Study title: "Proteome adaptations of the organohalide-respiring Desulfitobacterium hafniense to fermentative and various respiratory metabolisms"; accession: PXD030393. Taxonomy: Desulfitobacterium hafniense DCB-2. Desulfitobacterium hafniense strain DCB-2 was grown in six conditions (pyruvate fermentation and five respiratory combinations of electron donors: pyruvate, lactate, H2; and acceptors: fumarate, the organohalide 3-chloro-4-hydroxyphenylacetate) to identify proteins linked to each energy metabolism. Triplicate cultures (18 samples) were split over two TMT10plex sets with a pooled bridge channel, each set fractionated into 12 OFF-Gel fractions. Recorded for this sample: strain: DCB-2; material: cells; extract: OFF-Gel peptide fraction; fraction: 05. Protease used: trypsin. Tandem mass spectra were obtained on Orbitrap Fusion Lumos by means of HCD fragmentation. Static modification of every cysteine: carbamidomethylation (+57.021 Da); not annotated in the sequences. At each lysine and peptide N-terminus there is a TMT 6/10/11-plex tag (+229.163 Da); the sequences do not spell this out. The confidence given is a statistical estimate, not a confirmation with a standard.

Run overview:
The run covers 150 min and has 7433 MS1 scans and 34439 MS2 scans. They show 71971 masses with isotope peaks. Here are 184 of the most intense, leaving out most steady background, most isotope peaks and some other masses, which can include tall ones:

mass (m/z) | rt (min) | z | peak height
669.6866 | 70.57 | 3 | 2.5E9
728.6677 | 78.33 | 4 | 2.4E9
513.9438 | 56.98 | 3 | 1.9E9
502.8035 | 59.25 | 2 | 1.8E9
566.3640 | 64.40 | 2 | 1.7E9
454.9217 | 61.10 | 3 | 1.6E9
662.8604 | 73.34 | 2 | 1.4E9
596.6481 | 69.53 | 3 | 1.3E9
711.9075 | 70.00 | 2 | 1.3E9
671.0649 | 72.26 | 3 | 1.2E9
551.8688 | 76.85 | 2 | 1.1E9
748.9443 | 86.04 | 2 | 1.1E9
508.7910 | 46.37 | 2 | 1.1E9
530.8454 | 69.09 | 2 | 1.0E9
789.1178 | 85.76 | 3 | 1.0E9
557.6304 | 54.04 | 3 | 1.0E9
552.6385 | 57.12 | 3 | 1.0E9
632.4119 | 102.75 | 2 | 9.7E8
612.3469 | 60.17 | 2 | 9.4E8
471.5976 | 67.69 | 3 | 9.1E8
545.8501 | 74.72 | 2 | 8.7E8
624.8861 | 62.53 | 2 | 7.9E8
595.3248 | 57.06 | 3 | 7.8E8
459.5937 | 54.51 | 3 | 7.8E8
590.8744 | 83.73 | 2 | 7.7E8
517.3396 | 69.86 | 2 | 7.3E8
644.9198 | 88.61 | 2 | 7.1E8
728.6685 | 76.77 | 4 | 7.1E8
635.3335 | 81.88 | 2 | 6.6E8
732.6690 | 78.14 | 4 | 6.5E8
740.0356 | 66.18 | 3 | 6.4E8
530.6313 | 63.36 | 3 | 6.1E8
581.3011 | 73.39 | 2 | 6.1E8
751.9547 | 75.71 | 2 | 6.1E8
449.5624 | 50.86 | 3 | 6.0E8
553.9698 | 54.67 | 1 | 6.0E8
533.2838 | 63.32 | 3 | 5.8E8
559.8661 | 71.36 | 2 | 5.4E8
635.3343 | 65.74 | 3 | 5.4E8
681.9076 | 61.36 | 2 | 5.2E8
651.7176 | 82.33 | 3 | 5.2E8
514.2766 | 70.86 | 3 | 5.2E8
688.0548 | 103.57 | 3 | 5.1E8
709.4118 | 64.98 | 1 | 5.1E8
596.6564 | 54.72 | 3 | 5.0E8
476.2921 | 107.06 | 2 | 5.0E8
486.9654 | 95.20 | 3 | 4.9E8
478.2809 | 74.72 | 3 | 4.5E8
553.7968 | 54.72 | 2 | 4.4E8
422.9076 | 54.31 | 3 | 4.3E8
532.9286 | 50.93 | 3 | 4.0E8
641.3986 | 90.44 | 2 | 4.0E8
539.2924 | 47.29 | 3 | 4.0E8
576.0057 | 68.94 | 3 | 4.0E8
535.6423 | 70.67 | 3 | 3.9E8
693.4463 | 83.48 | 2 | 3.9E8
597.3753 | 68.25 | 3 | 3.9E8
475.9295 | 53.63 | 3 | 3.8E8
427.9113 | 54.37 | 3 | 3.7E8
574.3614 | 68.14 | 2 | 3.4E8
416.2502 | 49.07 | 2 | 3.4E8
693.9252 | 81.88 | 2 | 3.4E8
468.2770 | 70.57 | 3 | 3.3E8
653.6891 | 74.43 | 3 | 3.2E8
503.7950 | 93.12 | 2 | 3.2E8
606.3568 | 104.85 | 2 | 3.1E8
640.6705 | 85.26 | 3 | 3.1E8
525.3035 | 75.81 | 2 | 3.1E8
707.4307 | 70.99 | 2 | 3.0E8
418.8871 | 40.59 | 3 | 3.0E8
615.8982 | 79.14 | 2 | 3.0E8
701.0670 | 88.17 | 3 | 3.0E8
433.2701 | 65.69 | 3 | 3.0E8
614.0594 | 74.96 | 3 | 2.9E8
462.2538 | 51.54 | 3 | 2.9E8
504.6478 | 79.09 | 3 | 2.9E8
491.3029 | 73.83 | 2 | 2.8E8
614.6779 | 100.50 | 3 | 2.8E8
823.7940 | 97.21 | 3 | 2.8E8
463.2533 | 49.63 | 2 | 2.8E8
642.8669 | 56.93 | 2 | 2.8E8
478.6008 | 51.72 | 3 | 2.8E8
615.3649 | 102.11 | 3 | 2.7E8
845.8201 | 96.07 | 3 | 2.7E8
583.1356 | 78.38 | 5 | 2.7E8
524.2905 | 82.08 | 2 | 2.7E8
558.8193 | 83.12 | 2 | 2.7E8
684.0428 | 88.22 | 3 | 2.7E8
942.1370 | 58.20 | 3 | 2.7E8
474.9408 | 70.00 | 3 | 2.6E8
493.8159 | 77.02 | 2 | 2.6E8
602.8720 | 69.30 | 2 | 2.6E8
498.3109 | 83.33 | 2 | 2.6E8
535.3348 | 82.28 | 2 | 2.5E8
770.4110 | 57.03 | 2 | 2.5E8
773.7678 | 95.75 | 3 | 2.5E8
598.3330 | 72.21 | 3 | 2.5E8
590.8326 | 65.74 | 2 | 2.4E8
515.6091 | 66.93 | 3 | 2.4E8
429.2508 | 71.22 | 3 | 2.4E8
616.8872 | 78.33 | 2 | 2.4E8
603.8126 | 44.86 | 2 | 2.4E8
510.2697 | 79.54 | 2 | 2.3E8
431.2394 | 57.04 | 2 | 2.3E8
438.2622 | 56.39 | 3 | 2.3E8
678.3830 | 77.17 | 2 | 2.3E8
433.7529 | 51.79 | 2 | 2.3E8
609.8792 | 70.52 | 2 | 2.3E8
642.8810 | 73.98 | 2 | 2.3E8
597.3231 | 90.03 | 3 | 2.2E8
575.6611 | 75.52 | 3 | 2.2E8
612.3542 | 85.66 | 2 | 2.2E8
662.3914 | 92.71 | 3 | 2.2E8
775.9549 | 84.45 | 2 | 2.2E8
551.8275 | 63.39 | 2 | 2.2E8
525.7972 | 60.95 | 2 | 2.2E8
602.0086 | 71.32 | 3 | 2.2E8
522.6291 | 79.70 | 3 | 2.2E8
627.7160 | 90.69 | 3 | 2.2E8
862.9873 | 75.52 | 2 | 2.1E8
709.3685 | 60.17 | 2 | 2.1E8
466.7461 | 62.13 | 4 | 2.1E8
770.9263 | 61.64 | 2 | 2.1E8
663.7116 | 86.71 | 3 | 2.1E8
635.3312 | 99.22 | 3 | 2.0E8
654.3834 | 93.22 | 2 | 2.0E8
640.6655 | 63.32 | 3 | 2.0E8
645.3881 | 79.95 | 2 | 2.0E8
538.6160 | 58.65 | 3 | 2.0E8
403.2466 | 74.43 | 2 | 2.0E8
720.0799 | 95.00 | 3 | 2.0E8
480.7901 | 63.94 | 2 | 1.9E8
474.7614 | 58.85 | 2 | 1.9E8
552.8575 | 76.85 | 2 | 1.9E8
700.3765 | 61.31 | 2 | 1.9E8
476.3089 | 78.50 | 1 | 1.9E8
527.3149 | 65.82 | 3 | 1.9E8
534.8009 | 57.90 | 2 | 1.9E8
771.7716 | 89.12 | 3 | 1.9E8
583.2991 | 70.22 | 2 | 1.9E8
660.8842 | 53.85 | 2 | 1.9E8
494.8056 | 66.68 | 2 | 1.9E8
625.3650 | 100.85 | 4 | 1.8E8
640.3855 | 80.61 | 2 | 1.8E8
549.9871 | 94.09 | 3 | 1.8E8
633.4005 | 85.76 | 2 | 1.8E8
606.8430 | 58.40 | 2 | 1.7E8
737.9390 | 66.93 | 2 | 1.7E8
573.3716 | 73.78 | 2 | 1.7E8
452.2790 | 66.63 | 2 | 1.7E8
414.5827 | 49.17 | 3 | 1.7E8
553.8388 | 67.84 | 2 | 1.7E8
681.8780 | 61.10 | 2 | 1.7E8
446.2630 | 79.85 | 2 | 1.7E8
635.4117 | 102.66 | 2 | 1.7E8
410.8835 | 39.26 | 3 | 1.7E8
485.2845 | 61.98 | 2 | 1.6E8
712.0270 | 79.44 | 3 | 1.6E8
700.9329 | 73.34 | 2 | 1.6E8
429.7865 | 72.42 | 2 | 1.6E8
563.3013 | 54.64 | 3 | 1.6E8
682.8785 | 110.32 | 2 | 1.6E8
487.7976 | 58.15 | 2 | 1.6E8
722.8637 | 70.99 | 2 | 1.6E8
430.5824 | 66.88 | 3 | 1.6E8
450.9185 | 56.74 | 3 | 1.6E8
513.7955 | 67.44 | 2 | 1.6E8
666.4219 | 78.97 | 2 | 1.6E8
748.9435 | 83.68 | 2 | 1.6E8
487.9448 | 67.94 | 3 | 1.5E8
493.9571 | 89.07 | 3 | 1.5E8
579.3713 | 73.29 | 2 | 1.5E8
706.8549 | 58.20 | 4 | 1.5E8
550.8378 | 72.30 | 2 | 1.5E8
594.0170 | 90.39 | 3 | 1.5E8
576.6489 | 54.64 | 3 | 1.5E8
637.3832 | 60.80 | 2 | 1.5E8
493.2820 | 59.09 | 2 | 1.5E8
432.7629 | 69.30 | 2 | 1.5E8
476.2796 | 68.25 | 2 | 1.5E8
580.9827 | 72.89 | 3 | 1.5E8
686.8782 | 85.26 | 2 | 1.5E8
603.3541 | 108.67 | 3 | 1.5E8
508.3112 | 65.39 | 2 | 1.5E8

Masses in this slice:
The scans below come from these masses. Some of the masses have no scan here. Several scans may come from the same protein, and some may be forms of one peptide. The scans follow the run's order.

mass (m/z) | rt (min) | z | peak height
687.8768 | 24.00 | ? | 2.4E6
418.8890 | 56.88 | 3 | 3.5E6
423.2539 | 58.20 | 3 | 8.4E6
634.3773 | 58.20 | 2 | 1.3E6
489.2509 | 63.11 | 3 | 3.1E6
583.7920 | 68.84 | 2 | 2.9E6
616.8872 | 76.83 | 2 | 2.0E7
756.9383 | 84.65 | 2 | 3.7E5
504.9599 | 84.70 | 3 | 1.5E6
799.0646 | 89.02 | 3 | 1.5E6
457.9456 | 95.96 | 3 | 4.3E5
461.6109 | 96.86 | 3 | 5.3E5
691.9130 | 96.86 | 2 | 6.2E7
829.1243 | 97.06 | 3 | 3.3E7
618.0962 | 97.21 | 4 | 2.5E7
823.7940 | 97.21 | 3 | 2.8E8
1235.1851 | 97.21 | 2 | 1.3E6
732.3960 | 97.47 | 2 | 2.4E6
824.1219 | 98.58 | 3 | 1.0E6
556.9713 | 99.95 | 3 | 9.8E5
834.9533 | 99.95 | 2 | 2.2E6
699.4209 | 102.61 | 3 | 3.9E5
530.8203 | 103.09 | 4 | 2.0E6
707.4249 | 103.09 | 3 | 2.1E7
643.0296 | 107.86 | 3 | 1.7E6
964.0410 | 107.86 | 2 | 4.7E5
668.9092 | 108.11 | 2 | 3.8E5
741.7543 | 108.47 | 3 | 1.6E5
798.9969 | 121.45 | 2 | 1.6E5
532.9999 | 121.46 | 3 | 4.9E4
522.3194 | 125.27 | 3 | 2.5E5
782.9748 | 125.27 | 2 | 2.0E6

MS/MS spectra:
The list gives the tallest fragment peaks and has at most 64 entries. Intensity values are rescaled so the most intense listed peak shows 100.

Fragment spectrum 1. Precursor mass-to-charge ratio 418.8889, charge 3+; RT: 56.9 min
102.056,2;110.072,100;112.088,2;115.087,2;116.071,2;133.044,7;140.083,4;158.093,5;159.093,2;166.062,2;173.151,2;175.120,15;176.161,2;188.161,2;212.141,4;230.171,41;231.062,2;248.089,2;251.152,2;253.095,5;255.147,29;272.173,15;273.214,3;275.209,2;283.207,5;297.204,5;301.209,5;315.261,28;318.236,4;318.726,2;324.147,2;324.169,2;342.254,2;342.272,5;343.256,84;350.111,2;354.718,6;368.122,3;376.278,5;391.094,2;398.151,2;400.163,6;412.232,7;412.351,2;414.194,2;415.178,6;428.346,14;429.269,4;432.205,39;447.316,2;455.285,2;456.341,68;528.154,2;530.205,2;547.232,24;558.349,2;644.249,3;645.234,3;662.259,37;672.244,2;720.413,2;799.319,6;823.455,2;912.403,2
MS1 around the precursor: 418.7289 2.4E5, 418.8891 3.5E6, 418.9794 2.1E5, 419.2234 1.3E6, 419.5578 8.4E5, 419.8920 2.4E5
Annotated peaks:
* 175.120 = y1
* 272.173 = y2
* 432.205 = y3
* 547.232 = y4
* 662.259 = y5
* 799.319 = y6
* 400.163 = y6 2+
* 912.403 = y7
* 343.256 = b1
* 456.341 = b2
* 297.204 = b3 2+
* 354.718 = b4 2+
* 823.455 = b5
* 412.232 = b5 2+
* 158.093 = y1-NH3
* 255.147 = y2-NH3
* 414.194 = y3-H2O
* 415.178 = y3-NH3
* 530.205 = y4-NH3
* 644.249 = y5-H2O
* 645.234 = y5-NH3
* 315.261 = a1
* 428.346 = a2
* 231.062 = DN(deam) internal
* 251.152 = LH internal
* 253.095 = HD internal
* 368.122 = HDN(deam) internal
* 391.094 = DN(deam)C internal
* 528.154 = HDN(deam)C internal
* 110.072 = imm(H)
* 112.088 = imm(R-NH3)
* 133.044 = imm(C(cam))
* 230.171 = cleaved tag
Possible sequences:
  LLHDN(deam)CPR	confident, 99%
Protein: Hydrogenase (NiFe) small subunit HydA (Dhaf_2743, B8FWF7)

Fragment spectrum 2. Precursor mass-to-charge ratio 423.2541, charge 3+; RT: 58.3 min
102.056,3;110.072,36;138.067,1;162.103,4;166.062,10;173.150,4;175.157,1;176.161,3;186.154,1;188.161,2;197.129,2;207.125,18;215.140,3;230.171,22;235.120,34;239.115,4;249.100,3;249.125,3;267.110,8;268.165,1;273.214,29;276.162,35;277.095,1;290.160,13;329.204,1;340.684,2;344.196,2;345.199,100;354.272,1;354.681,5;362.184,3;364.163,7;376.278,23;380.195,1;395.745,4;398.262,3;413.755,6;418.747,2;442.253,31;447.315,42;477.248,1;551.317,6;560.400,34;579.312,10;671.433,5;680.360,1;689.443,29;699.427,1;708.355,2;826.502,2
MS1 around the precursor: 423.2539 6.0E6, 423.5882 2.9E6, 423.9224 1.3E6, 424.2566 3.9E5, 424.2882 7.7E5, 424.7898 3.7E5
Annotated peaks:
* 376.278 = y1
* 447.315 = y2
* 560.400 = y3
* 689.443 = y4
* 826.502 = y5
* 413.755 = y5 2+
* 345.199 = b1
* 442.253 = b2
* 579.312 = b3
* 290.160 = b3 2+
* 708.355 = b4
* 354.681 = b4 2+
* 671.433 = y4-H2O
* 551.317 = a3
* 680.360 = a4
* 207.125 = PH-CO internal
* 235.120 = PH internal
* 239.115 = HE-CO internal
* 249.100 = HE-H2O internal
* 267.110 = HE internal
* 362.184 = HEL-H2O internal
* 364.163 = PHE internal
* 380.195 = HEL internal
* 477.248 = PHEL internal
* 102.056 = imm(E)
* 110.072 = imm(H)
* 230.171 = cleaved tag
Possible sequences:
  DPHELAK	confident, 99%
Protein: Glyoxalase-like domain-containing protein (Dhaf_2887, B8FXJ1)

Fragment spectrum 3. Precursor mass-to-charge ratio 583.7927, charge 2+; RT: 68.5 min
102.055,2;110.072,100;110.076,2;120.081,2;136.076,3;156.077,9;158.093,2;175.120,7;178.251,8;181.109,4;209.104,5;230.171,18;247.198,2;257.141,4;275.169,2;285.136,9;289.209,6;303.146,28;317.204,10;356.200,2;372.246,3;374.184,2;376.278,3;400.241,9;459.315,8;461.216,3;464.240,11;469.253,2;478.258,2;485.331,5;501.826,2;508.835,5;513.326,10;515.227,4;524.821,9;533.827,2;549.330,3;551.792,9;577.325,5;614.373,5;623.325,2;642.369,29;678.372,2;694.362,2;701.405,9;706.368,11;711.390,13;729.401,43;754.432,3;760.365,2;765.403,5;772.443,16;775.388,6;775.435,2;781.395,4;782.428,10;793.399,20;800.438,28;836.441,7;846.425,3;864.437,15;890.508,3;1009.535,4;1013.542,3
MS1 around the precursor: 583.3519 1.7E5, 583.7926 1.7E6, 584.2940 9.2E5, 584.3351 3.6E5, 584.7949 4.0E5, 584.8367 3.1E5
Annotated peaks:
* 303.146 = y2
* 374.184 = y3
* 461.216 = y4
* 317.204 = b1
* 464.240 = b2
* 577.325 = b3
* 706.368 = b4
* 793.399 = b5
* 864.437 = b6
* 285.136 = y2-H2O
* 400.241 = b2-CH4SO
* 513.326 = b3-CH4SO
* 642.369 = b4-CH4SO
* 729.401 = b5-CH4SO
* 775.388 = b5-H2O
* 800.438 = b6-CH4SO
* 846.425 = b6-H2O
* 289.209 = a1
* 549.330 = a3
* 678.372 = a4
* 765.403 = a5
* 836.441 = a6
* 551.792 = precursor-CH4SO 2+
* 102.055 = imm(E)
* 110.072 = imm(H)
* 120.081 = imm(F)
* 230.171 = cleaved tag
Possible sequences:
  SM(ox)IESAHF	confident, 99%
Protein: Glyoxalase-like domain-containing protein (Dhaf_2887, B8FXJ1)

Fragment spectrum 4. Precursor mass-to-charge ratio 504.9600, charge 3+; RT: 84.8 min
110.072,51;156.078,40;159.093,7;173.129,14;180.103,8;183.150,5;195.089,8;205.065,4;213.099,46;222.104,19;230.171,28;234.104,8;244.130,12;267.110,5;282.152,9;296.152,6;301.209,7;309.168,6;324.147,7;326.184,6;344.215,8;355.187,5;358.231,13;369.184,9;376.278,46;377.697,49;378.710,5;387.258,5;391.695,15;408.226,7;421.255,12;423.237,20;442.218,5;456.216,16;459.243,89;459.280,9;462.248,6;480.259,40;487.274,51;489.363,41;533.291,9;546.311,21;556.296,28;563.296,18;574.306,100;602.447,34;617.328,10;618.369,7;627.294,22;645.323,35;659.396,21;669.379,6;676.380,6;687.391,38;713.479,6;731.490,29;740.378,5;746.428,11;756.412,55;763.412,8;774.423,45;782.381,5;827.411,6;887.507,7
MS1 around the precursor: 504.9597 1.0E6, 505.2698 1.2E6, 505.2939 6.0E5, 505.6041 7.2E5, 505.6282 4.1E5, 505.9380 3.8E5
Annotated peaks:
* 376.278 = y1
* 489.363 = y2
* 602.447 = y3
* 731.490 = y4
* 344.215 = b1
* 459.243 = b2
* 645.323 = b3
* 782.381 = b4
* 391.695 = b4 2+
* 456.216 = b5 2+
* 713.479 = y4-H2O
* 442.218 = b2-NH3
* 617.328 = a3
* 110.072 = imm(H)
* 159.093 = imm(W)
* 230.171 = cleaved tag
Possible sequences:
  NDWHELLK	confident, 99%
Protein: Uracil-DNA glycosylase (ung, B8FSV8)

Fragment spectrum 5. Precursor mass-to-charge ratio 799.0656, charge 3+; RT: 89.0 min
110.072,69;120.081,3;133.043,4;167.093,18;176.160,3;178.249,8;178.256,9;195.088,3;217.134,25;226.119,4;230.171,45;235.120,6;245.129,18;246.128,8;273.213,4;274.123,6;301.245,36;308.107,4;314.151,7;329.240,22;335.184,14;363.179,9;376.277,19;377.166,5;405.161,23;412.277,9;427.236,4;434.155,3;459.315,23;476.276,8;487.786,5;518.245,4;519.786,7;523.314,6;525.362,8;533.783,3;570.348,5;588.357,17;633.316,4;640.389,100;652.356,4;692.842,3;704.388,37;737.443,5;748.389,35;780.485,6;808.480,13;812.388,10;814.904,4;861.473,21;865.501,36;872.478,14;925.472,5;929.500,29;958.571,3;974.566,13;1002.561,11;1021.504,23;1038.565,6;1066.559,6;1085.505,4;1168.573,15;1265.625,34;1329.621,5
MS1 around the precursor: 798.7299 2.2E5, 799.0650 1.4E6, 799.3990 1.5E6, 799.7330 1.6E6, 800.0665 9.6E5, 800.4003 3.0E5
Annotated peaks:
* 376.277 = y1
* 523.314 = y2
* 652.356 = y3
* 812.388 = y4
* 925.472 = y5
* 1085.505 = y6
* 1329.621 = y8
* 329.240 = b1
* 476.276 = b2
* 704.388 = b4
* 872.478 = b6
* 929.500 = b7
* 1066.559 = b8
* 533.783 = b8 2+
* 459.315 = y2-CH4SO
* 588.357 = y3-CH4SO
* 748.389 = y4-CH4SO
* 861.473 = y5-CH4SO
* 1021.504 = y6-CH4SO
* 1168.573 = y7-CH4SO
* 1265.625 = y8-CH4SO
* 412.277 = b2-CH4SO
* 525.362 = b3-CH4SO
* 640.389 = b4-CH4SO
* 737.443 = b5-CH4SO
* 808.480 = b6-CH4SO
* 865.501 = b7-CH4SO
* 1002.561 = b8-CH4SO
* 301.245 = a1
* 1038.565 = a8
* 226.119 = PAG internal
* 363.179 = PAGH internal
* 405.161 = PFC internal
* 434.155 = CLC internal
* 518.245 = PFCL internal
* 110.072 = imm(H)
* 120.081 = imm(F)
* 133.043 = imm(C(cam))
* 230.171 = cleaved tag
Possible sequences:
  VM(ox)LDPAGHPFCLCEM(ox)K	confident, 99%
Protein: Glyoxalase-like domain-containing protein (Dhaf_2887, B8FXJ1)

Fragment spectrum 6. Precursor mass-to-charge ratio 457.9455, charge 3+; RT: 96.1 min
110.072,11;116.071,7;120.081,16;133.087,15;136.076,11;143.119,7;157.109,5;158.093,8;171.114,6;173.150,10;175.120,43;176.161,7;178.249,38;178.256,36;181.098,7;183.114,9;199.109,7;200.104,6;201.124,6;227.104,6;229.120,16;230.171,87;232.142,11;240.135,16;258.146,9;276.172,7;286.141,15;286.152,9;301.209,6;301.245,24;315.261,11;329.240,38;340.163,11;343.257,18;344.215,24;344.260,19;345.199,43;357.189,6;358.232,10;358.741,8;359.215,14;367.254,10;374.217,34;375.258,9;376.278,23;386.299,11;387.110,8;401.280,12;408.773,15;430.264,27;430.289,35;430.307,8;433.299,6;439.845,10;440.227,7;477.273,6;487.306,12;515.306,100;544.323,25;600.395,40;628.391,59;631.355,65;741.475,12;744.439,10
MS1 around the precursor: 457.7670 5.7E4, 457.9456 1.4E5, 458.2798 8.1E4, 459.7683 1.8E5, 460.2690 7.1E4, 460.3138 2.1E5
Annotated peaks:
* 175.120 = y1
* 374.217 = y3
* 487.306 = y4
* 544.323 = y5
* 631.355 = y6
* 744.439 = y7
* 329.240 = b1
* 515.306 = b3
* 628.391 = b4
* 741.475 = b5
* 157.109 = y1-H2O
* 158.093 = y1-NH3
* 286.152 = y2-NH3
* 357.189 = y3-NH3
* 301.245 = a1
* 430.289 = a2
* 600.395 = a4
* 240.135 = LSG-H2O internal
* 258.146 = LSG internal
* 230.171 = cleaved tag
Possible sequences:
  VEGILSGIAQR	confident, 99%
Protein: Flagellar protein (Dhaf_4139, B8FTQ5)

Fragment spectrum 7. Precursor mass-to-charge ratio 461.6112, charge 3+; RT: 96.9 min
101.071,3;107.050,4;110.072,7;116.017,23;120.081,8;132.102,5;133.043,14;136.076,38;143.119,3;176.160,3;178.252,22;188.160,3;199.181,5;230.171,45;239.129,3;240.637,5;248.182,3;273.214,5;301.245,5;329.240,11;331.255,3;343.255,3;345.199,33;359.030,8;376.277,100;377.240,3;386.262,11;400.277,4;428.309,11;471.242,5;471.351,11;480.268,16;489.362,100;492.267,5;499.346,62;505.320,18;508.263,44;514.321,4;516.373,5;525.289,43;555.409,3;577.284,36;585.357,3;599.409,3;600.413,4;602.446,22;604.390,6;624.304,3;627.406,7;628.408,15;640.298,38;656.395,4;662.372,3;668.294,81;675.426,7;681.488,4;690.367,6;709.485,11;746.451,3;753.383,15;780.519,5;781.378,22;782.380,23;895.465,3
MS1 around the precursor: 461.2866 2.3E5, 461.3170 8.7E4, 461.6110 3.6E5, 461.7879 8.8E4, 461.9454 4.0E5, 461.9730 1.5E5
Annotated peaks:
* 376.277 = y1
* 489.362 = y2
* 602.446 = y3
* 345.199 = b1
* 508.263 = b2
* 668.294 = b3
* 781.378 = b4
* 471.351 = y2-H2O
* 480.268 = a2
* 640.298 = a3
* 753.383 = a4
* 133.043 = imm(C(cam))
* 136.076 = imm(Y)
* 230.171 = cleaved tag
Possible sequences:
  DYCLLLK	fairly confident, 95%
Protein: Hydrogenase (NiFe) small subunit HydA (Dhaf_2743, B8FWF7)

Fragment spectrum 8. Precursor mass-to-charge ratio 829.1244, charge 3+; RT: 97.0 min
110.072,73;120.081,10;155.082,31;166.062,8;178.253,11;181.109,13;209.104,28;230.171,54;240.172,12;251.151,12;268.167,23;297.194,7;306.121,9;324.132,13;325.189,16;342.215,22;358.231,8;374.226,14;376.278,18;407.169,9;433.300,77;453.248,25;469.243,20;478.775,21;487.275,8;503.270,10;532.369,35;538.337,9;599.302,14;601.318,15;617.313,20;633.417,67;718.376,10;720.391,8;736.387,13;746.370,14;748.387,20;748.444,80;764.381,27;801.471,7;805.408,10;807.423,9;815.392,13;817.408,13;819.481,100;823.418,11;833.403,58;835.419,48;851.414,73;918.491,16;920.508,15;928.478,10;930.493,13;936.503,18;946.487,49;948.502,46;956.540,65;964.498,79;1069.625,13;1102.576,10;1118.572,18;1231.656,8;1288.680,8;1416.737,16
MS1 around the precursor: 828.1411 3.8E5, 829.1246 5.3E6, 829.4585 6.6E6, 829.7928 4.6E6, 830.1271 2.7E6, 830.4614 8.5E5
Annotated peaks:
* 376.278 = y1
* 433.300 = y2
* 532.369 = y3
* 633.417 = y4
* 748.444 = y5
* 819.481 = y6
* 956.540 = y7
* 478.775 = y7 2+
* 1069.625 = y8
* 358.231 = b1
* 487.275 = b2
* 601.318 = b3
* 748.387 = b4
* 835.419 = b5
* 948.502 = b6
* 1118.572 = b8
* 1231.656 = b9
* 1288.680 = b10
* 1416.737 = b11
* 801.471 = y6-H2O
* 817.408 = b5-H2O
* 930.493 = b6-H2O
* 720.391 = a4
* 807.423 = a5
* 920.508 = a6
* 181.109 = HA-CO internal
* 209.104 = HA internal
* 251.151 = IH internal
* 324.132 = HAD internal
* 469.243 = P(ox)GLGQ internal
* 110.072 = imm(H)
* 120.081 = imm(F)
* 230.171 = cleaved tag
Possible sequences:
  QENFSLP(ox)GLGQIHADTVGK	tentative, 60%
Protein: Hydrogenase (NiFe) small subunit HydA (Dhaf_2743, B8FWF7), if the peptide is right

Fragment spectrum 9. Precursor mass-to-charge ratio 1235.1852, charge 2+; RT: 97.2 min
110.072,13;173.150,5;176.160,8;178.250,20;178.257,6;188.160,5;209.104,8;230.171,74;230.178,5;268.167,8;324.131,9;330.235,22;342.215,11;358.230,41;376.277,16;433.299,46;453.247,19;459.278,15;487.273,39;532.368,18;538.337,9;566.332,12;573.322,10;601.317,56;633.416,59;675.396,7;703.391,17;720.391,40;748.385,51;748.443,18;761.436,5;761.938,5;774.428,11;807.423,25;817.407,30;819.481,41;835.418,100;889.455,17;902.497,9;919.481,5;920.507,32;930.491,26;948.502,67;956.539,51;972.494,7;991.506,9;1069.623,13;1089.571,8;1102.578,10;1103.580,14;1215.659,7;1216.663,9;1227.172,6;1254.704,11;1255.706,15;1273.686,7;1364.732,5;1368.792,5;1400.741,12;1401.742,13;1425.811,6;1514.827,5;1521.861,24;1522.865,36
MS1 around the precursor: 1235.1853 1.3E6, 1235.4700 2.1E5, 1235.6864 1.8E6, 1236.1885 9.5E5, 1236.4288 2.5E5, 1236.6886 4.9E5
Annotated peaks:
* 376.277 = y1
* 433.299 = y2
* 532.368 = y3
* 633.416 = y4
* 748.443 = y5
* 819.481 = y6
* 956.539 = y7
* 1069.623 = y8
* 1254.704 = y10
* 1521.861 = y13
* 761.436 = y13 2+
* 358.230 = b1
* 487.273 = b2
* 601.317 = b3
* 748.385 = b4
* 835.418 = b5
* 948.502 = b6
* 1102.578 = b8
* 1215.659 = b9
* 1400.741 = b11
* 675.396 = y11-H2O 2+
* 817.407 = b5-H2O
* 930.491 = b6-H2O
* 330.235 = a1
* 459.278 = a2
* 573.322 = a3
* 720.391 = a4
* 807.423 = a5
* 920.507 = a6
* 209.104 = HA internal
* 268.167 = LPG internal
* 324.131 = HAD internal
* 453.247 = PGLGQ internal
* 566.332 = PGLGQI internal
* 110.072 = imm(H)
* 230.171 = cleaved tag
* 761.938 = y13 2+ M+1
* 1103.580 = b8 M+1
* 1216.663 = b9 M+1
* 1255.706 = y10 M+1
* 1401.742 = b11 M+1
* 1522.865 = y13 M+1
Possible sequences:
  QENFSLPGLGQIHADTVGK	confident, 99%
Protein: Hydrogenase (NiFe) small subunit HydA (Dhaf_2743, B8FWF7)

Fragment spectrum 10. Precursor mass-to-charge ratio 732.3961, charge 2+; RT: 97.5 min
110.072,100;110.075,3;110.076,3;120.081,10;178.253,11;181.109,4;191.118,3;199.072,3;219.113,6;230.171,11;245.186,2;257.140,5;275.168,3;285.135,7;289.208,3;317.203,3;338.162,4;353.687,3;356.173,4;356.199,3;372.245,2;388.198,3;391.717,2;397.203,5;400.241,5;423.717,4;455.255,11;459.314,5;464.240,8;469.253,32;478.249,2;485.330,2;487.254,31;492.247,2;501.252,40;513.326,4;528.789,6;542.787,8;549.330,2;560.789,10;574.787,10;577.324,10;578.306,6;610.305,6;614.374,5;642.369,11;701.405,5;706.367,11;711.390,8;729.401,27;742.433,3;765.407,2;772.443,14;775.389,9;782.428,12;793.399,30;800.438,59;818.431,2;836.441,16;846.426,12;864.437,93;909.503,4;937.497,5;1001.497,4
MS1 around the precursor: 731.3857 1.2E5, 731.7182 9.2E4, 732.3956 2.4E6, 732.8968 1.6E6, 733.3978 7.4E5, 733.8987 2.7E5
Relative to scan 3, this peptide measures about 297.21 Da heavier. Recurring here: that scan's b1, b2, b3, b4, b5 and b6.
Annotated peaks:
* 245.186 = y2
* 317.203 = b1
* 464.240 = b2
* 577.324 = b3
* 706.367 = b4
* 793.399 = b5
* 864.437 = b6
* 1001.497 = b7
* 501.252 = b7 2+
* 574.787 = b8 2+
* 610.305 = b9 2+
* 400.241 = b2-CH4SO
* 513.326 = b3-CH4SO
* 642.369 = b4-CH4SO
* 729.401 = b5-CH4SO
* 775.389 = b5-H2O
* 800.438 = b6-CH4SO
* 846.426 = b6-H2O
* 937.497 = b7-CH4SO
* 492.247 = b7-H2O 2+
* 289.208 = a1
* 549.330 = a3
* 765.407 = a5
* 836.441 = a6
* 191.118 = FA-CO internal
* 219.113 = FA internal
* 257.140 = HF-CO internal
* 285.135 = HF internal
* 356.173 = AHF internal
* 110.072 = imm(H)
* 120.081 = imm(F)
* 230.171 = cleaved tag
Possible sequences:
  SM(ox)IESAHFALL	confident, 99%
Protein: Glyoxalase-like domain-containing protein (Dhaf_2887, B8FXJ1)

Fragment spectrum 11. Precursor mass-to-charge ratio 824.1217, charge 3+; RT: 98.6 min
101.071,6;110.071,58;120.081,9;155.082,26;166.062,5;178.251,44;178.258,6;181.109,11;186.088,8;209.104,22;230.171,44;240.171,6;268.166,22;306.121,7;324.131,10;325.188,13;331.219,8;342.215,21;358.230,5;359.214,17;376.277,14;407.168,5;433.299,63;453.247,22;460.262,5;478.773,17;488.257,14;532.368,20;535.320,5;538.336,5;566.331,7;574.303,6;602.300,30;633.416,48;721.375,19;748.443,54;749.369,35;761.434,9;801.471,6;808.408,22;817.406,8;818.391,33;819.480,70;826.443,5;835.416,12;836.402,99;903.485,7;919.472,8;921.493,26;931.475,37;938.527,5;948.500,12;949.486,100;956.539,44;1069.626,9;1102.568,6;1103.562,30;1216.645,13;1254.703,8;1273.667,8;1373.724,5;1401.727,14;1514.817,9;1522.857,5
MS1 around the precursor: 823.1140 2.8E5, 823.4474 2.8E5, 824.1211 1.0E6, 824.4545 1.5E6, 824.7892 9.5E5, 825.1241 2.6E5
Against scan 9, the neutral mass is about 0.99 Da heavier. The peaks in common include that scan's y3, y4, y5, y6, y7, y8, y10 and y13 2+. Moved by the same mass: scan 9's b1 to 359.214, b2 to 488.257, b3 to 602.300, b4 to 749.369, b5 to 836.402.
Annotated peaks:
* 376.277 = y1
* 433.299 = y2
* 532.368 = y3
* 633.416 = y4
* 748.443 = y5
* 819.480 = y6
* 956.539 = y7
* 478.773 = y7 2+
* 1069.626 = y8
* 535.320 = y8 2+
* 1254.703 = y10
* 761.434 = y13 2+
* 359.214 = b1
* 488.257 = b2
* 602.300 = b3
* 749.369 = b4
* 836.402 = b5
* 949.486 = b6
* 1103.562 = b8
* 1216.645 = b9
* 1273.667 = b10
* 1401.727 = b11
* 1514.817 = b12
* 826.443 = b13 2+
* 919.472 = b15 2+
* 801.471 = y6-H2O
* 938.527 = y7-H2O
* 818.391 = b5-H2O
* 931.475 = b6-H2O
* 331.219 = a1
* 460.262 = a2
* 574.303 = a3
* 721.375 = a4
* 808.408 = a5
* 921.493 = a6
* 1373.724 = a11
* 155.082 = PG internal
* 181.109 = HA-CO internal
* 186.088 = GQ internal
* 209.104 = HA internal
* 268.166 = LPG internal
* 324.131 = HAD internal
* 325.188 = PGLG internal
* 453.247 = PGLGQ internal
* 566.331 = PGLGQI internal
* 101.071 = imm(Q)
* 110.071 = imm(H)
* 120.081 = imm(F)
* 230.171 = cleaved tag
Possible sequences:
  Q(deam)ENFSLPGLGQIHADTVGK	confident, 98%
Protein: Hydrogenase (NiFe) small subunit HydA (Dhaf_2743, B8FWF7)

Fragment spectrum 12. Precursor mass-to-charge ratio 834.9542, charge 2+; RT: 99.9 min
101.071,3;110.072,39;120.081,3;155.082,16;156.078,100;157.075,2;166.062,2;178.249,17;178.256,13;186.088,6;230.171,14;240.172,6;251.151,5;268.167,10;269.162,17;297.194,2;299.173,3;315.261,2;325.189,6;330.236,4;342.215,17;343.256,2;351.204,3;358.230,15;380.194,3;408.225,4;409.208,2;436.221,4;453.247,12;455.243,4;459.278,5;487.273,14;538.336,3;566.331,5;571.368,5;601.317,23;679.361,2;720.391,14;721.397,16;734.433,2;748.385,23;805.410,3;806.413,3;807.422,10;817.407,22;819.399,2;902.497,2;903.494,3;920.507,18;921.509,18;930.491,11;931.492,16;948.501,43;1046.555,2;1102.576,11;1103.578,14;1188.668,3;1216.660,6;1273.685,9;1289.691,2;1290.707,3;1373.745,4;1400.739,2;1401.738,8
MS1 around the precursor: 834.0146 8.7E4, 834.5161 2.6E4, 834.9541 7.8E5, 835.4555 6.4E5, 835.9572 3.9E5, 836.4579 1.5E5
Compared with scan 9, the neutral mass is about 800.46 Da lighter. The peaks in common include scan 9's b1, b2, b3, b4, b6, b8 and b11. Shifted by that mass: scan 9's y7 to 156.078 (y1 here), y8 to 269.162 (y2 here), y13 to 721.397 (y7 here).
Annotated peaks:
* 156.078 = y1
* 269.162 = y2
* 721.397 = y7
* 921.509 = y9
* 358.230 = b1
* 487.273 = b2
* 601.317 = b3
* 748.385 = b4
* 948.501 = b6
* 1102.576 = b8
* 1400.739 = b11
* 251.151 = y2-H2O
* 380.194 = y3-NH3
* 817.407 = b5-H2O
* 930.491 = b6-H2O
* 330.236 = a1
* 459.278 = a2
* 720.391 = a4
* 920.507 = a6
* 155.082 = PG internal
* 186.088 = GQ internal
* 268.167 = LPG internal
* 299.173 = LGQ internal
* 325.189 = PGLG internal
* 453.247 = PGLGQ internal
* 566.331 = PGLGQI internal
* 101.071 = imm(Q)
* 110.072 = imm(H)
* 120.081 = imm(F)
* 230.171 = cleaved tag
* 1103.578 = b8 M+1
Possible sequences:
  QENFSLPGLGQIH	confident, 99%
Protein: Hydrogenase (NiFe) small subunit HydA (Dhaf_2743, B8FWF7)

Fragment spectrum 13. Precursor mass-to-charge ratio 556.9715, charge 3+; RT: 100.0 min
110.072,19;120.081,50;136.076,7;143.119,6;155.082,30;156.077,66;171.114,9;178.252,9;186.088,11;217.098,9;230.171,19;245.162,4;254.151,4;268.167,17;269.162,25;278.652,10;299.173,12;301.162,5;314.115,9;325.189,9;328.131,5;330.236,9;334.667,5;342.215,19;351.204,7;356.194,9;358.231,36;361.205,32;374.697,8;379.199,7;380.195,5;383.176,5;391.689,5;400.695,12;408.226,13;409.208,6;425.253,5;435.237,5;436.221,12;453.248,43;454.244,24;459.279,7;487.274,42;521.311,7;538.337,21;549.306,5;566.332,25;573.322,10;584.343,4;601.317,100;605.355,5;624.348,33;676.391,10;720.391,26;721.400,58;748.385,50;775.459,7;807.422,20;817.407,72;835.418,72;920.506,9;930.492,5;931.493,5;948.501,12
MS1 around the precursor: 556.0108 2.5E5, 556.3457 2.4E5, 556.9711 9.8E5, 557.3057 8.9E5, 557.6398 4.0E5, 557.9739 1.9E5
Same neutral mass as scan 12, at another charge and at about the same time. Recurring here: scan 12's b1, b2, b3, b4, b6, y1, y2 and y7.
Annotated peaks:
* 156.077 = y1
* 269.162 = y2
* 454.244 = y4
* 624.348 = y6
* 721.400 = y7
* 361.205 = y7 2+
* 358.231 = b1
* 487.274 = b2
* 601.317 = b3
* 748.385 = b4
* 835.418 = b5
* 948.501 = b6
* 380.195 = y3-NH3
* 817.407 = b5-H2O
* 930.492 = b6-H2O
* 330.236 = a1
* 459.279 = a2
* 573.322 = a3
* 720.391 = a4
* 807.422 = a5
* 920.506 = a6
* 143.119 = GL-CO internal
* 155.082 = PG internal
* 171.114 = GL internal
* 186.088 = GQ internal
* 268.167 = LPG internal
* 299.173 = LGQ internal
* 325.189 = PGLG internal
* 356.194 = GLGQ internal
* 453.248 = PGLGQ internal
* 566.332 = PGLGQI internal
* 110.072 = imm(H)
* 120.081 = imm(F)
* 230.171 = cleaved tag
* 931.493 = b6-H2O M+1
Possible sequences:
  QENFSLPGLGQIH	confident, 99%
Protein: Hydrogenase (NiFe) small subunit HydA (Dhaf_2743, B8FWF7)

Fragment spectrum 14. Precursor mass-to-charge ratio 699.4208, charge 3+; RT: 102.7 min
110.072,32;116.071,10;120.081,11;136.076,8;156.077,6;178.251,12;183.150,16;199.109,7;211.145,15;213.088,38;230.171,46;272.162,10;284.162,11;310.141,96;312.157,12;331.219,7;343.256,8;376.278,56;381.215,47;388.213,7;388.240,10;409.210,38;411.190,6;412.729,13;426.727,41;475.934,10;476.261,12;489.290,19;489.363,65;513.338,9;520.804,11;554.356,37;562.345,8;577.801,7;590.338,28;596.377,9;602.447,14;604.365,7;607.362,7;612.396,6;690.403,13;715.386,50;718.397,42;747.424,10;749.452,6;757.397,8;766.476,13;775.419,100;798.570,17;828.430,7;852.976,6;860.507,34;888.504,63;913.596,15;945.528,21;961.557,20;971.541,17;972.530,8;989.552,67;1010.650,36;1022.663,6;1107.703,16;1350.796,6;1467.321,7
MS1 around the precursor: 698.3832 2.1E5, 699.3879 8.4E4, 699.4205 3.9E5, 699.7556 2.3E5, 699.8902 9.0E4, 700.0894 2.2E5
Annotated peaks:
* 376.278 = y1
* 489.363 = y2
* 602.447 = y3
* 798.570 = y5
* 913.596 = y6
* 1010.650 = y7
* 1107.703 = y8
* 554.356 = y8 2+
* 331.219 = b1
* 388.240 = b2
* 489.290 = b3
* 590.338 = b4
* 718.397 = b5
* 775.419 = b6
* 888.504 = b7
* 989.552 = b8
* 971.541 = b8-H2O
* 972.530 = b8-NH3
* 562.345 = a4
* 690.403 = a5
* 747.424 = a6
* 860.507 = a7
* 961.557 = a8
* 183.150 = PL-CO internal
* 199.109 = TP internal
* 211.145 = PL internal
* 213.088 = PD internal
* 272.162 = GLT internal
* 310.141 = PPD internal
* 312.157 = PDV internal
* 409.210 = PPDV internal
* 411.190 = TPPD internal
* 230.171 = cleaved tag
Possible sequences:
  TGTTQGLTPPDVPLLK	confident, 99%
Protein: AMMECR1 domain protein (Dhaf_2680, B8FW94)

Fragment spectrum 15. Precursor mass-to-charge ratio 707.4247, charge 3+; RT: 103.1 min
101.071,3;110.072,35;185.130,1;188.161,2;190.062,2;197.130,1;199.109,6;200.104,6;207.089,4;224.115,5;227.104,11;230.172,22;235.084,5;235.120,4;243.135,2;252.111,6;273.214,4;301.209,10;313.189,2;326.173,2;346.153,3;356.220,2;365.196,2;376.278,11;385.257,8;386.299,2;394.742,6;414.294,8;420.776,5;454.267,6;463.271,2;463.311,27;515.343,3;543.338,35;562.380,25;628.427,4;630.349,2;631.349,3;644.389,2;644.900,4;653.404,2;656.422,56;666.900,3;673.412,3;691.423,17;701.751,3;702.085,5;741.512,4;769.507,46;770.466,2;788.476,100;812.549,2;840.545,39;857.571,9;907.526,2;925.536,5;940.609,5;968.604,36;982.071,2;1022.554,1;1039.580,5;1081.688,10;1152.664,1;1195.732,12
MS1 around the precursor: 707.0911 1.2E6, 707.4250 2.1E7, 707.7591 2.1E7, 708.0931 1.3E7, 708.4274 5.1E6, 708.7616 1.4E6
Annotated peaks:
* 376.278 = y1
* 463.311 = y2
* 562.380 = y3
* 691.423 = y4
* 788.476 = y5
* 394.742 = y5 2+
* 925.536 = y6
* 463.271 = y6 2+
* 1039.580 = y7
* 1152.664 = y8
* 301.209 = b1
* 414.294 = b2
* 543.338 = b3
* 656.422 = b4
* 769.507 = b5
* 840.545 = b6
* 968.604 = b7
* 1081.688 = b8
* 1195.732 = b9
* 666.900 = b10 2+
* 673.412 = y4-H2O
* 770.466 = y5-H2O
* 907.526 = y6-H2O
* 454.267 = y6-H2O 2+
* 1022.554 = y7-NH3
* 273.214 = a1
* 386.299 = a2
* 515.343 = a3
* 628.427 = a4
* 741.512 = a5
* 812.549 = a6
* 940.609 = a7
* 701.751 = precursor-NH3 3+
* 185.130 = LA internal
* 199.109 = PE-CO internal
* 200.104 = AQ internal
* 224.115 = NH-CO internal
* 227.104 = PE internal
* 235.120 = HP internal
* 243.135 = LE internal
* 252.111 = NH internal
* 313.189 = LAQ internal
* 326.173 = PEV internal
* 356.220 = LEL internal
* 365.196 = INH internal
* 101.071 = imm(Q)
* 110.072 = imm(H)
* 230.172 = cleaved tag
* 702.085 = precursor-NH3 3+ M+1
Possible sequences:
  ALELLAQINHPEVSK	confident, 99%
Protein: Polyprenyl synthetase (Dhaf_3361, B8G2M9)

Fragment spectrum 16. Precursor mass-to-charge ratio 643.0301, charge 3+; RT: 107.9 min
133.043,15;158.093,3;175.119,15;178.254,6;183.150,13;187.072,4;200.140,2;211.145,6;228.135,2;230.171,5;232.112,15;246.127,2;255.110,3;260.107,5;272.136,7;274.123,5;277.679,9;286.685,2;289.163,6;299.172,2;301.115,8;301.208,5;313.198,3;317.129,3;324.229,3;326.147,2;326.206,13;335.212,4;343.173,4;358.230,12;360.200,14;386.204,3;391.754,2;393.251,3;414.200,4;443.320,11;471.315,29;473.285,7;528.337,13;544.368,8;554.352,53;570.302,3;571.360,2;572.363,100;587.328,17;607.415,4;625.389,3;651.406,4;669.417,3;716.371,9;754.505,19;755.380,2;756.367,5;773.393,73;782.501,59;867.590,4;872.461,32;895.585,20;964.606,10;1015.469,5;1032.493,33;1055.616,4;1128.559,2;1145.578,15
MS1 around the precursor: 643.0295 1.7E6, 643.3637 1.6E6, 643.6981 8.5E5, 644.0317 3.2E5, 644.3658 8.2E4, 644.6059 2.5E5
Annotated peaks:
* 175.119 = y1
* 289.163 = y2
* 360.200 = y3
* 473.285 = y4
* 587.328 = y5
* 716.371 = y6
* 773.393 = y7
* 872.461 = y8
* 1032.493 = y9
* 1145.578 = y10
* 301.208 = b1
* 358.230 = b2
* 471.315 = b3
* 572.363 = b4
* 669.417 = b5
* 782.501 = b6
* 895.585 = b7
* 1055.616 = b8
* 158.093 = y1-NH3
* 272.136 = y2-NH3
* 343.173 = y3-NH3
* 570.302 = y5-NH3
* 755.380 = y7-H2O
* 756.367 = y7-NH3
* 1015.469 = y9-NH3
* 1128.559 = y10-NH3
* 554.352 = b4-H2O
* 651.406 = b5-H2O
* 443.320 = a3
* 544.368 = a4
* 754.505 = a6
* 867.590 = a7
* 183.150 = PI-CO internal
* 187.072 = GE internal
* 200.140 = NL-CO internal
* 211.145 = PI internal
* 228.135 = NL internal
* 232.112 = CV-CO internal
* 246.127 = LC-CO internal
* 260.107 = CV internal
* 274.123 = LC internal
* 299.172 = NLA internal
* 301.115 = GEN internal
* 317.129 = CVG internal
* 324.229 = PIL internal
* 414.200 = GENL internal
* 133.043 = imm(C(cam))
* 230.171 = cleaved tag
Possible sequences:
  AGLTPILCVGENLANR	confident, 99%
Protein: Triosephosphate isomerase (tpiA, B8FXW1)

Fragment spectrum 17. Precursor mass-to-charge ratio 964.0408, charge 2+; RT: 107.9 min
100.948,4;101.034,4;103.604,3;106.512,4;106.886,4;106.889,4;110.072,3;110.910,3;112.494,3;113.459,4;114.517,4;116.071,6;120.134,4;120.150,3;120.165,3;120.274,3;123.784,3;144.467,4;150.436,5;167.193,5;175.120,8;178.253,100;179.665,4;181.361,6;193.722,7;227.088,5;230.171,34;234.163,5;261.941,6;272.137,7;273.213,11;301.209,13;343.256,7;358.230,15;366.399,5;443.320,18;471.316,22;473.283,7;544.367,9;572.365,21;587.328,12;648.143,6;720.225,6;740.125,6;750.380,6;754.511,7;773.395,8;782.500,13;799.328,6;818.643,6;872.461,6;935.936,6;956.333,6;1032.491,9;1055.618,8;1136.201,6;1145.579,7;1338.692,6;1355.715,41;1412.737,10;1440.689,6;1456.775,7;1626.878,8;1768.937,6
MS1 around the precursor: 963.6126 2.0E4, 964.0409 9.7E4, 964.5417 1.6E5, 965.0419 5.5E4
Same neutral mass as scan 16, at another charge and at about the same time. The peaks in common include scan 16's b8, y1, y4, y5, y7, y8, y9 and y10.
Annotated peaks:
* 175.120 = y1
* 473.283 = y4
* 587.328 = y5
* 773.395 = y7
* 872.461 = y8
* 1032.491 = y9
* 1145.579 = y10
* 1355.715 = y12
* 1456.775 = y13
* 1626.878 = y15
* 301.209 = b1
* 358.230 = b2
* 471.316 = b3
* 572.365 = b4
* 782.500 = b6
* 1055.618 = b8
* 272.137 = y2-NH3
* 1338.692 = y12-NH3
* 273.213 = a1
* 443.320 = a3
* 544.367 = a4
* 754.511 = a6
* 230.171 = cleaved tag
Possible sequences:
  AGLTPILCVGENLANR	confident, 99%
Protein: Triosephosphate isomerase (tpiA, B8FXW1)

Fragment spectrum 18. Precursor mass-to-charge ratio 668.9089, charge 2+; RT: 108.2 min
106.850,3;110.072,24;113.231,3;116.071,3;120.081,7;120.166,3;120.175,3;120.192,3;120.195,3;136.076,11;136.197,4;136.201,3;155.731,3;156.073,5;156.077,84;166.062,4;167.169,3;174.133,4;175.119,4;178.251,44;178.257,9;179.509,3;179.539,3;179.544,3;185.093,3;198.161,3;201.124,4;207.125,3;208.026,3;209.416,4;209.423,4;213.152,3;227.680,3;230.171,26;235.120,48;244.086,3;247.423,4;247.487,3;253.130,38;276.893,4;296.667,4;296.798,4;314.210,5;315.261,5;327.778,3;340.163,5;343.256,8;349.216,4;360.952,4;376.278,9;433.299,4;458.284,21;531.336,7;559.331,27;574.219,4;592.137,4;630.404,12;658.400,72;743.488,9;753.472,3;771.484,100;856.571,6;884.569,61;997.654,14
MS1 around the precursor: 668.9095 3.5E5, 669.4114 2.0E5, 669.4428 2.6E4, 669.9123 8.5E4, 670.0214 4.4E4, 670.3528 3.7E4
Annotated peaks:
* 156.077 = y1
* 253.130 = y2
* 340.163 = y3
* 343.256 = b1
* 458.284 = b2
* 559.331 = b3
* 658.400 = b4
* 771.484 = b5
* 884.569 = b6
* 997.654 = b7
* 235.120 = y2-H2O
* 753.472 = b5-H2O
* 315.261 = a1
* 531.336 = a3
* 630.404 = a4
* 743.488 = a5
* 856.571 = a6
* 185.093 = SP internal
* 201.124 = TV internal
* 314.210 = TVL internal
* 110.072 = imm(H)
* 230.171 = cleaved tag
Possible sequences:
  IDTVLLISPH	confident, 99%
Protein: AMMECR1 domain protein (Dhaf_2680, B8FW94)

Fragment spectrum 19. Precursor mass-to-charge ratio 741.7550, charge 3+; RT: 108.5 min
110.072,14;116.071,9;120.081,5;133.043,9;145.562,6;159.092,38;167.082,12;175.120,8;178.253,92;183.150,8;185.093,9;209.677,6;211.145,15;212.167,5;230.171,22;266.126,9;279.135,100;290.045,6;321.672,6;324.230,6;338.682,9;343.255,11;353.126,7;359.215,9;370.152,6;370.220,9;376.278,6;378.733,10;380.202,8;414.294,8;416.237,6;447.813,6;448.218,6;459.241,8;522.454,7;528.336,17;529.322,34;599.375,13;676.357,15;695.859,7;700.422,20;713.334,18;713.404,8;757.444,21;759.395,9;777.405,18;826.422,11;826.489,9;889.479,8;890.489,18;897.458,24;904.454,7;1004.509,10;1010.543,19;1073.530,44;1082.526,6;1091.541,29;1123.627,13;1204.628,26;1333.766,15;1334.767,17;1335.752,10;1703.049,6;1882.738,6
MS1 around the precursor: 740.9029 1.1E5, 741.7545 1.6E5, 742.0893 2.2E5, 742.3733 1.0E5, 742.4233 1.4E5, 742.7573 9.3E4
Annotated peaks:
* 175.120 = y1
* 448.218 = y4
* 713.334 = y6
* 826.422 = y7
* 897.458 = y8
* 1010.543 = y9
* 1123.627 = y10
* 1333.766 = y12
* 359.215 = b1
* 416.237 = b2
* 529.322 = b3
* 676.357 = b4
* 777.405 = b5
* 890.489 = b6
* 713.404 = b5-CH4SO
* 759.395 = b5-H2O
* 826.489 = b6-CH4SO
* 324.230 = LPL internal
* 110.072 = imm(H)
* 230.171 = cleaved tag
* 1334.767 = y12 M+1
Possible sequences:
  Q(deam)GIM(ox)TLPLILALHQSGER	confident, 99%
Protein: Polyprenyl synthetase (Dhaf_3361, B8G2M9)

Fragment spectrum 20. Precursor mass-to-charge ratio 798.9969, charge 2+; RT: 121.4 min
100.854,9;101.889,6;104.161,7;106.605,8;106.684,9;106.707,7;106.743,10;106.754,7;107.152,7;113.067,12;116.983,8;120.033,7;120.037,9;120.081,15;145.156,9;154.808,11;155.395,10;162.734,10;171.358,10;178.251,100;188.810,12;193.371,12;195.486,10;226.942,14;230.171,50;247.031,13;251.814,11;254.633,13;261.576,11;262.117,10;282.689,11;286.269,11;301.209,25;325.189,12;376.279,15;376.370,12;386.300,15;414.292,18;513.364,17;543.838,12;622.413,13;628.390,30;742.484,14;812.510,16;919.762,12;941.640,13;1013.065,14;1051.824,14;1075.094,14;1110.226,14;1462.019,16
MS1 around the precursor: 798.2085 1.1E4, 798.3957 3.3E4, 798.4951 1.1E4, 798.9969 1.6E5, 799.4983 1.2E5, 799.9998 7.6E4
Annotated peaks:
* 376.279 = y1
* 622.413 = y3
* 301.209 = b1
* 414.292 = b2
* 513.364 = b3
* 628.390 = b4
* 812.510 = b6
* 386.300 = a2
* 120.081 = imm(F)
* 230.171 = cleaved tag
Possible sequences:
  ALVDLAYFVK	confident, 99%
Protein: Polyprenyl synthetase (Dhaf_3361, B8G2M9)

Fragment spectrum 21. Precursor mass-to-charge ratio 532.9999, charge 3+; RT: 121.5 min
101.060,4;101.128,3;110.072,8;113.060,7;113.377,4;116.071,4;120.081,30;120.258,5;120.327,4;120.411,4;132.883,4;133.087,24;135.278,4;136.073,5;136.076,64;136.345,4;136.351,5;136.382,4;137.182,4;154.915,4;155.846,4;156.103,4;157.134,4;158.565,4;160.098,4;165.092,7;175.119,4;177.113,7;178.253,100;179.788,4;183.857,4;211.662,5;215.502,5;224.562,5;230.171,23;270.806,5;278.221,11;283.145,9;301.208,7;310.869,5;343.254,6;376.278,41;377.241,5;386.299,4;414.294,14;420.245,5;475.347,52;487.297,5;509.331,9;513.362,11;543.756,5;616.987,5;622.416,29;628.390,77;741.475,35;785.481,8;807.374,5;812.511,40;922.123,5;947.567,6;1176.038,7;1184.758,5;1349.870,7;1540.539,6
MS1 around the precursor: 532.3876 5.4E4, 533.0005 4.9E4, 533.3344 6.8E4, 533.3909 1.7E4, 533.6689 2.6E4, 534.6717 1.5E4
The same neutral mass as scan 20, at another charge and at about the same time. The peaks in common include that scan's b1, b2, b3, b4, b6, y1 and y3.
Annotated peaks:
* 376.278 = y1
* 475.347 = y2
* 622.416 = y3
* 785.481 = y4
* 301.208 = b1
* 414.294 = b2
* 513.362 = b3
* 628.390 = b4
* 741.475 = b5
* 812.511 = b6
* 420.245 = y5-NH3 2+
* 386.299 = a2
* 120.081 = imm(F)
* 136.076 = imm(Y)
* 230.171 = cleaved tag
Possible sequences:
  ALVDLAYFVK	confident, 99%
Protein: Polyprenyl synthetase (Dhaf_3361, B8G2M9)

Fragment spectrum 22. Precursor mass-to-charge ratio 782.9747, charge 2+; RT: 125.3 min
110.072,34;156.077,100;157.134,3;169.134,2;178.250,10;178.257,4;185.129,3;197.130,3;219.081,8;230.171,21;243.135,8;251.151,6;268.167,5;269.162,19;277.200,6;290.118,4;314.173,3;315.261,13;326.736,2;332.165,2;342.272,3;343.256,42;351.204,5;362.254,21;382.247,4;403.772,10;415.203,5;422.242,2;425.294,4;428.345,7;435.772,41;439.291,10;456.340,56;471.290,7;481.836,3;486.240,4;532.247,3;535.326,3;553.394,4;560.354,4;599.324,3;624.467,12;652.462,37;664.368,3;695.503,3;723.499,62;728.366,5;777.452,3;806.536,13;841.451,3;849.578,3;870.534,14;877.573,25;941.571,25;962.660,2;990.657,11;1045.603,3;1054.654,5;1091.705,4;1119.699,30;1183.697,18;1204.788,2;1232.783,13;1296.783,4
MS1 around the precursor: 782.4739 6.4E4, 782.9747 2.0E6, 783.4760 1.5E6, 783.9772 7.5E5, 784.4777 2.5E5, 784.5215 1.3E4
Annotated peaks:
* 156.077 = y1
* 269.162 = y2
* 382.247 = y3
* 343.256 = b1
* 456.340 = b2
* 553.394 = b3
* 652.462 = b4
* 723.499 = b5
* 870.534 = b6
* 941.571 = b7
* 1054.654 = b8
* 1183.697 = b9
* 1296.783 = b10
* 251.151 = y2-H2O
* 1045.603 = y10-CH4SO
* 806.536 = b6-CH4SO
* 877.573 = b7-CH4SO
* 990.657 = b8-CH4SO
* 1119.699 = b9-CH4SO
* 1232.783 = b10-CH4SO
* 315.261 = a1
* 428.345 = a2
* 624.467 = a4
* 695.503 = a5
* 157.134 = AL-CO internal
* 169.134 = PV-CO internal
* 185.129 = AL internal
* 197.130 = PV internal
* 219.081 = AM(ox) internal
* 243.135 = LE internal
* 268.167 = PVA internal
* 290.118 = AM(ox)A internal
* 314.173 = ALE internal
* 332.165 = M(ox)AL internal
* 415.203 = PVAM(ox) internal
* 486.240 = PVAM(ox)A internal
* 599.324 = PVAM(ox)AL internal
* 110.072 = imm(H)
* 230.171 = cleaved tag
Possible sequences:
  LLPVAM(ox)ALELIH	confident, 99%
Protein: Polyprenyl synthetase (Dhaf_3361, B8G2M9)

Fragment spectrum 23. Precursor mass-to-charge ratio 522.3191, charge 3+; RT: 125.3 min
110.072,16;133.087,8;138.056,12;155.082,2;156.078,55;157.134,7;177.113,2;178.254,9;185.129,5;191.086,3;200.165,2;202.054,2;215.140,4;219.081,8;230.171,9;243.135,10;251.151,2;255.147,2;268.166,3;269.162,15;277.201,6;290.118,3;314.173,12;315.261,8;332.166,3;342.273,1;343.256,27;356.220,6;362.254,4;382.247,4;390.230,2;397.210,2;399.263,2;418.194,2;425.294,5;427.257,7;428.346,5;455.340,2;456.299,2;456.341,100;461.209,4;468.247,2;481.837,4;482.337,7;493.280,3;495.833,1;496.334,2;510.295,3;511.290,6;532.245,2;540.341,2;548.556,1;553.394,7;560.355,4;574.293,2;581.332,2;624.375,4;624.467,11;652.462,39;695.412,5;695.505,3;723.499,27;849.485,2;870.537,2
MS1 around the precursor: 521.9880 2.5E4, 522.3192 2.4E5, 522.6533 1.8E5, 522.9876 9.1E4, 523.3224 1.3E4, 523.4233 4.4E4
The same neutral mass as scan 22, in a different charge state and at about the same time. Shared peaks include that scan's b2, b3, b4, b5, b6, y1, y2 and y3.
Annotated peaks:
* 156.078 = y1
* 269.162 = y2
* 382.247 = y3
* 511.290 = y4
* 624.375 = y5
* 695.412 = y6
* 343.256 = b1
* 456.341 = b2
* 553.394 = b3
* 652.462 = b4
* 723.499 = b5
* 870.537 = b6
* 251.151 = y2-H2O
* 493.280 = y4-H2O
* 849.485 = y8-CH4SO
* 315.261 = a1
* 428.346 = a2
* 624.467 = a4
* 695.505 = a5
* 157.134 = AL-CO internal
* 185.129 = AL internal
* 191.086 = AM(ox)-CO internal
* 215.140 = LE-CO internal
* 219.081 = AM(ox) internal
* 243.135 = LE internal
* 268.166 = PVA internal
* 290.118 = AM(ox)A internal
* 314.173 = ALE internal
* 332.166 = M(ox)AL internal
* 356.220 = LEL internal
* 427.257 = ALEL internal
* 461.209 = M(ox)ALE internal
* 110.072 = imm(H)
* 230.171 = cleaved tag
Possible sequences:
  LLPVAM(ox)ALELIH	confident, 99%
Protein: Polyprenyl synthetase (Dhaf_3361, B8G2M9)

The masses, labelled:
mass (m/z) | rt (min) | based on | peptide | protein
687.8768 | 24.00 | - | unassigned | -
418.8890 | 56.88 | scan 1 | LLHDN(deam)CPR | Hydrogenase (NiFe) small subunit HydA (B8FWF7)
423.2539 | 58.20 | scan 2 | DPHELAK | Glyoxalase-like domain-containing protein (B8FXJ1)
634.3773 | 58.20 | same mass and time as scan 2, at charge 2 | DPHELAK | Glyoxalase-like domain-containing protein (B8FXJ1)
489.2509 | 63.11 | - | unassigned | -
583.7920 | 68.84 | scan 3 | SM(ox)IESAHF | Glyoxalase-like domain-containing protein (B8FXJ1)
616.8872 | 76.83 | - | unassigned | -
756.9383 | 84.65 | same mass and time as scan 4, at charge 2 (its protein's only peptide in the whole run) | NDWHELLK | ung (rests on one peptide)
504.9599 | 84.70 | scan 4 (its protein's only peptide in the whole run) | NDWHELLK | ung (rests on one peptide)
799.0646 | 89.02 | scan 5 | VM(ox)LDPAGHPFCLCEM(ox)K | Glyoxalase-like domain-containing protein (B8FXJ1)
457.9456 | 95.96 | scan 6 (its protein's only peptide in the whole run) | VEGILSGIAQR | Flagellar protein (B8FTQ5) (rests on one peptide)
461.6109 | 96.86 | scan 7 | DYCLLLK | Hydrogenase (NiFe) small subunit HydA (B8FWF7)
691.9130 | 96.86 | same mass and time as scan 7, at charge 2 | DYCLLLK | Hydrogenase (NiFe) small subunit HydA (B8FWF7)
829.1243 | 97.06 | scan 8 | QENFSLP(ox)GLGQIHADTVGK (uncertain) | Hydrogenase (NiFe) small subunit HydA (B8FWF7), if the peptide is right
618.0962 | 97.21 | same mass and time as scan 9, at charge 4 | QENFSLPGLGQIHADTVGK | Hydrogenase (NiFe) small subunit HydA (B8FWF7)
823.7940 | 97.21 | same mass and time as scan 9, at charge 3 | QENFSLPGLGQIHADTVGK | Hydrogenase (NiFe) small subunit HydA (B8FWF7)
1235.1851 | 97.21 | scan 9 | QENFSLPGLGQIHADTVGK | Hydrogenase (NiFe) small subunit HydA (B8FWF7)
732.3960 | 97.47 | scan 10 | SM(ox)IESAHFALL | Glyoxalase-like domain-containing protein (B8FXJ1)
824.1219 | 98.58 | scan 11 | Q(deam)ENFSLPGLGQIHADTVGK | Hydrogenase (NiFe) small subunit HydA (B8FWF7)
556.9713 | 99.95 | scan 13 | QENFSLPGLGQIH | Hydrogenase (NiFe) small subunit HydA (B8FWF7)
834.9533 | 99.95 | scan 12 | QENFSLPGLGQIH | Hydrogenase (NiFe) small subunit HydA (B8FWF7)
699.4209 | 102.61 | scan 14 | TGTTQGLTPPDVPLLK | AMMECR1 domain protein (B8FW94)
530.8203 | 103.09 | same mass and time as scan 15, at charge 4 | ALELLAQINHPEVSK | Polyprenyl synthetase (B8G2M9)
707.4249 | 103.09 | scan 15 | ALELLAQINHPEVSK | Polyprenyl synthetase (B8G2M9)
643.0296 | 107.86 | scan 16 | AGLTPILCVGENLANR | tpiA
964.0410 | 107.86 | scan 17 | AGLTPILCVGENLANR | tpiA
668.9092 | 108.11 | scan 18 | IDTVLLISPH | AMMECR1 domain protein (B8FW94)
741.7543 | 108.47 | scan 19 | Q(deam)GIM(ox)TLPLILALHQSGER | Polyprenyl synthetase (B8G2M9)
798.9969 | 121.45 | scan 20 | ALVDLAYFVK | Polyprenyl synthetase (B8G2M9)
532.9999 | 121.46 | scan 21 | ALVDLAYFVK | Polyprenyl synthetase (B8G2M9)
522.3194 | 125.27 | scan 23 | LLPVAM(ox)ALELIH | Polyprenyl synthetase (B8G2M9)
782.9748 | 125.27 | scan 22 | LLPVAM(ox)ALELIH | Polyprenyl synthetase (B8G2M9)

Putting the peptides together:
- Scans 1, 7, 9, 11, 12 and 13: 4 peptides of Hydrogenase (NiFe) small subunit HydA (Dhaf_2743, B8FWF7). These scans cover residues 228-235, 255-261 and 310-328 of its 362 residues. Scan 8 may belong here too.
- Scans 2, 3, 5 and 10: 4 peptides of Glyoxalase-like domain-containing protein (Dhaf_2887, B8FXJ1). These scans cover residues 19-25 and 116-142 of its 142 residues.
- Scans 14 and 18: 2 peptides of AMMECR1 domain protein (Dhaf_2680, B8FW94). These scans cover residues 46-55 and 269-284 of its 420 residues.
- Scans 15, 19, 20, 21, 22 and 23: 4 peptides of Polyprenyl synthetase (Dhaf_3361, B8G2M9). These scans cover residues 66-77, 119-133, 233-250 and 309-318 of its 322 residues.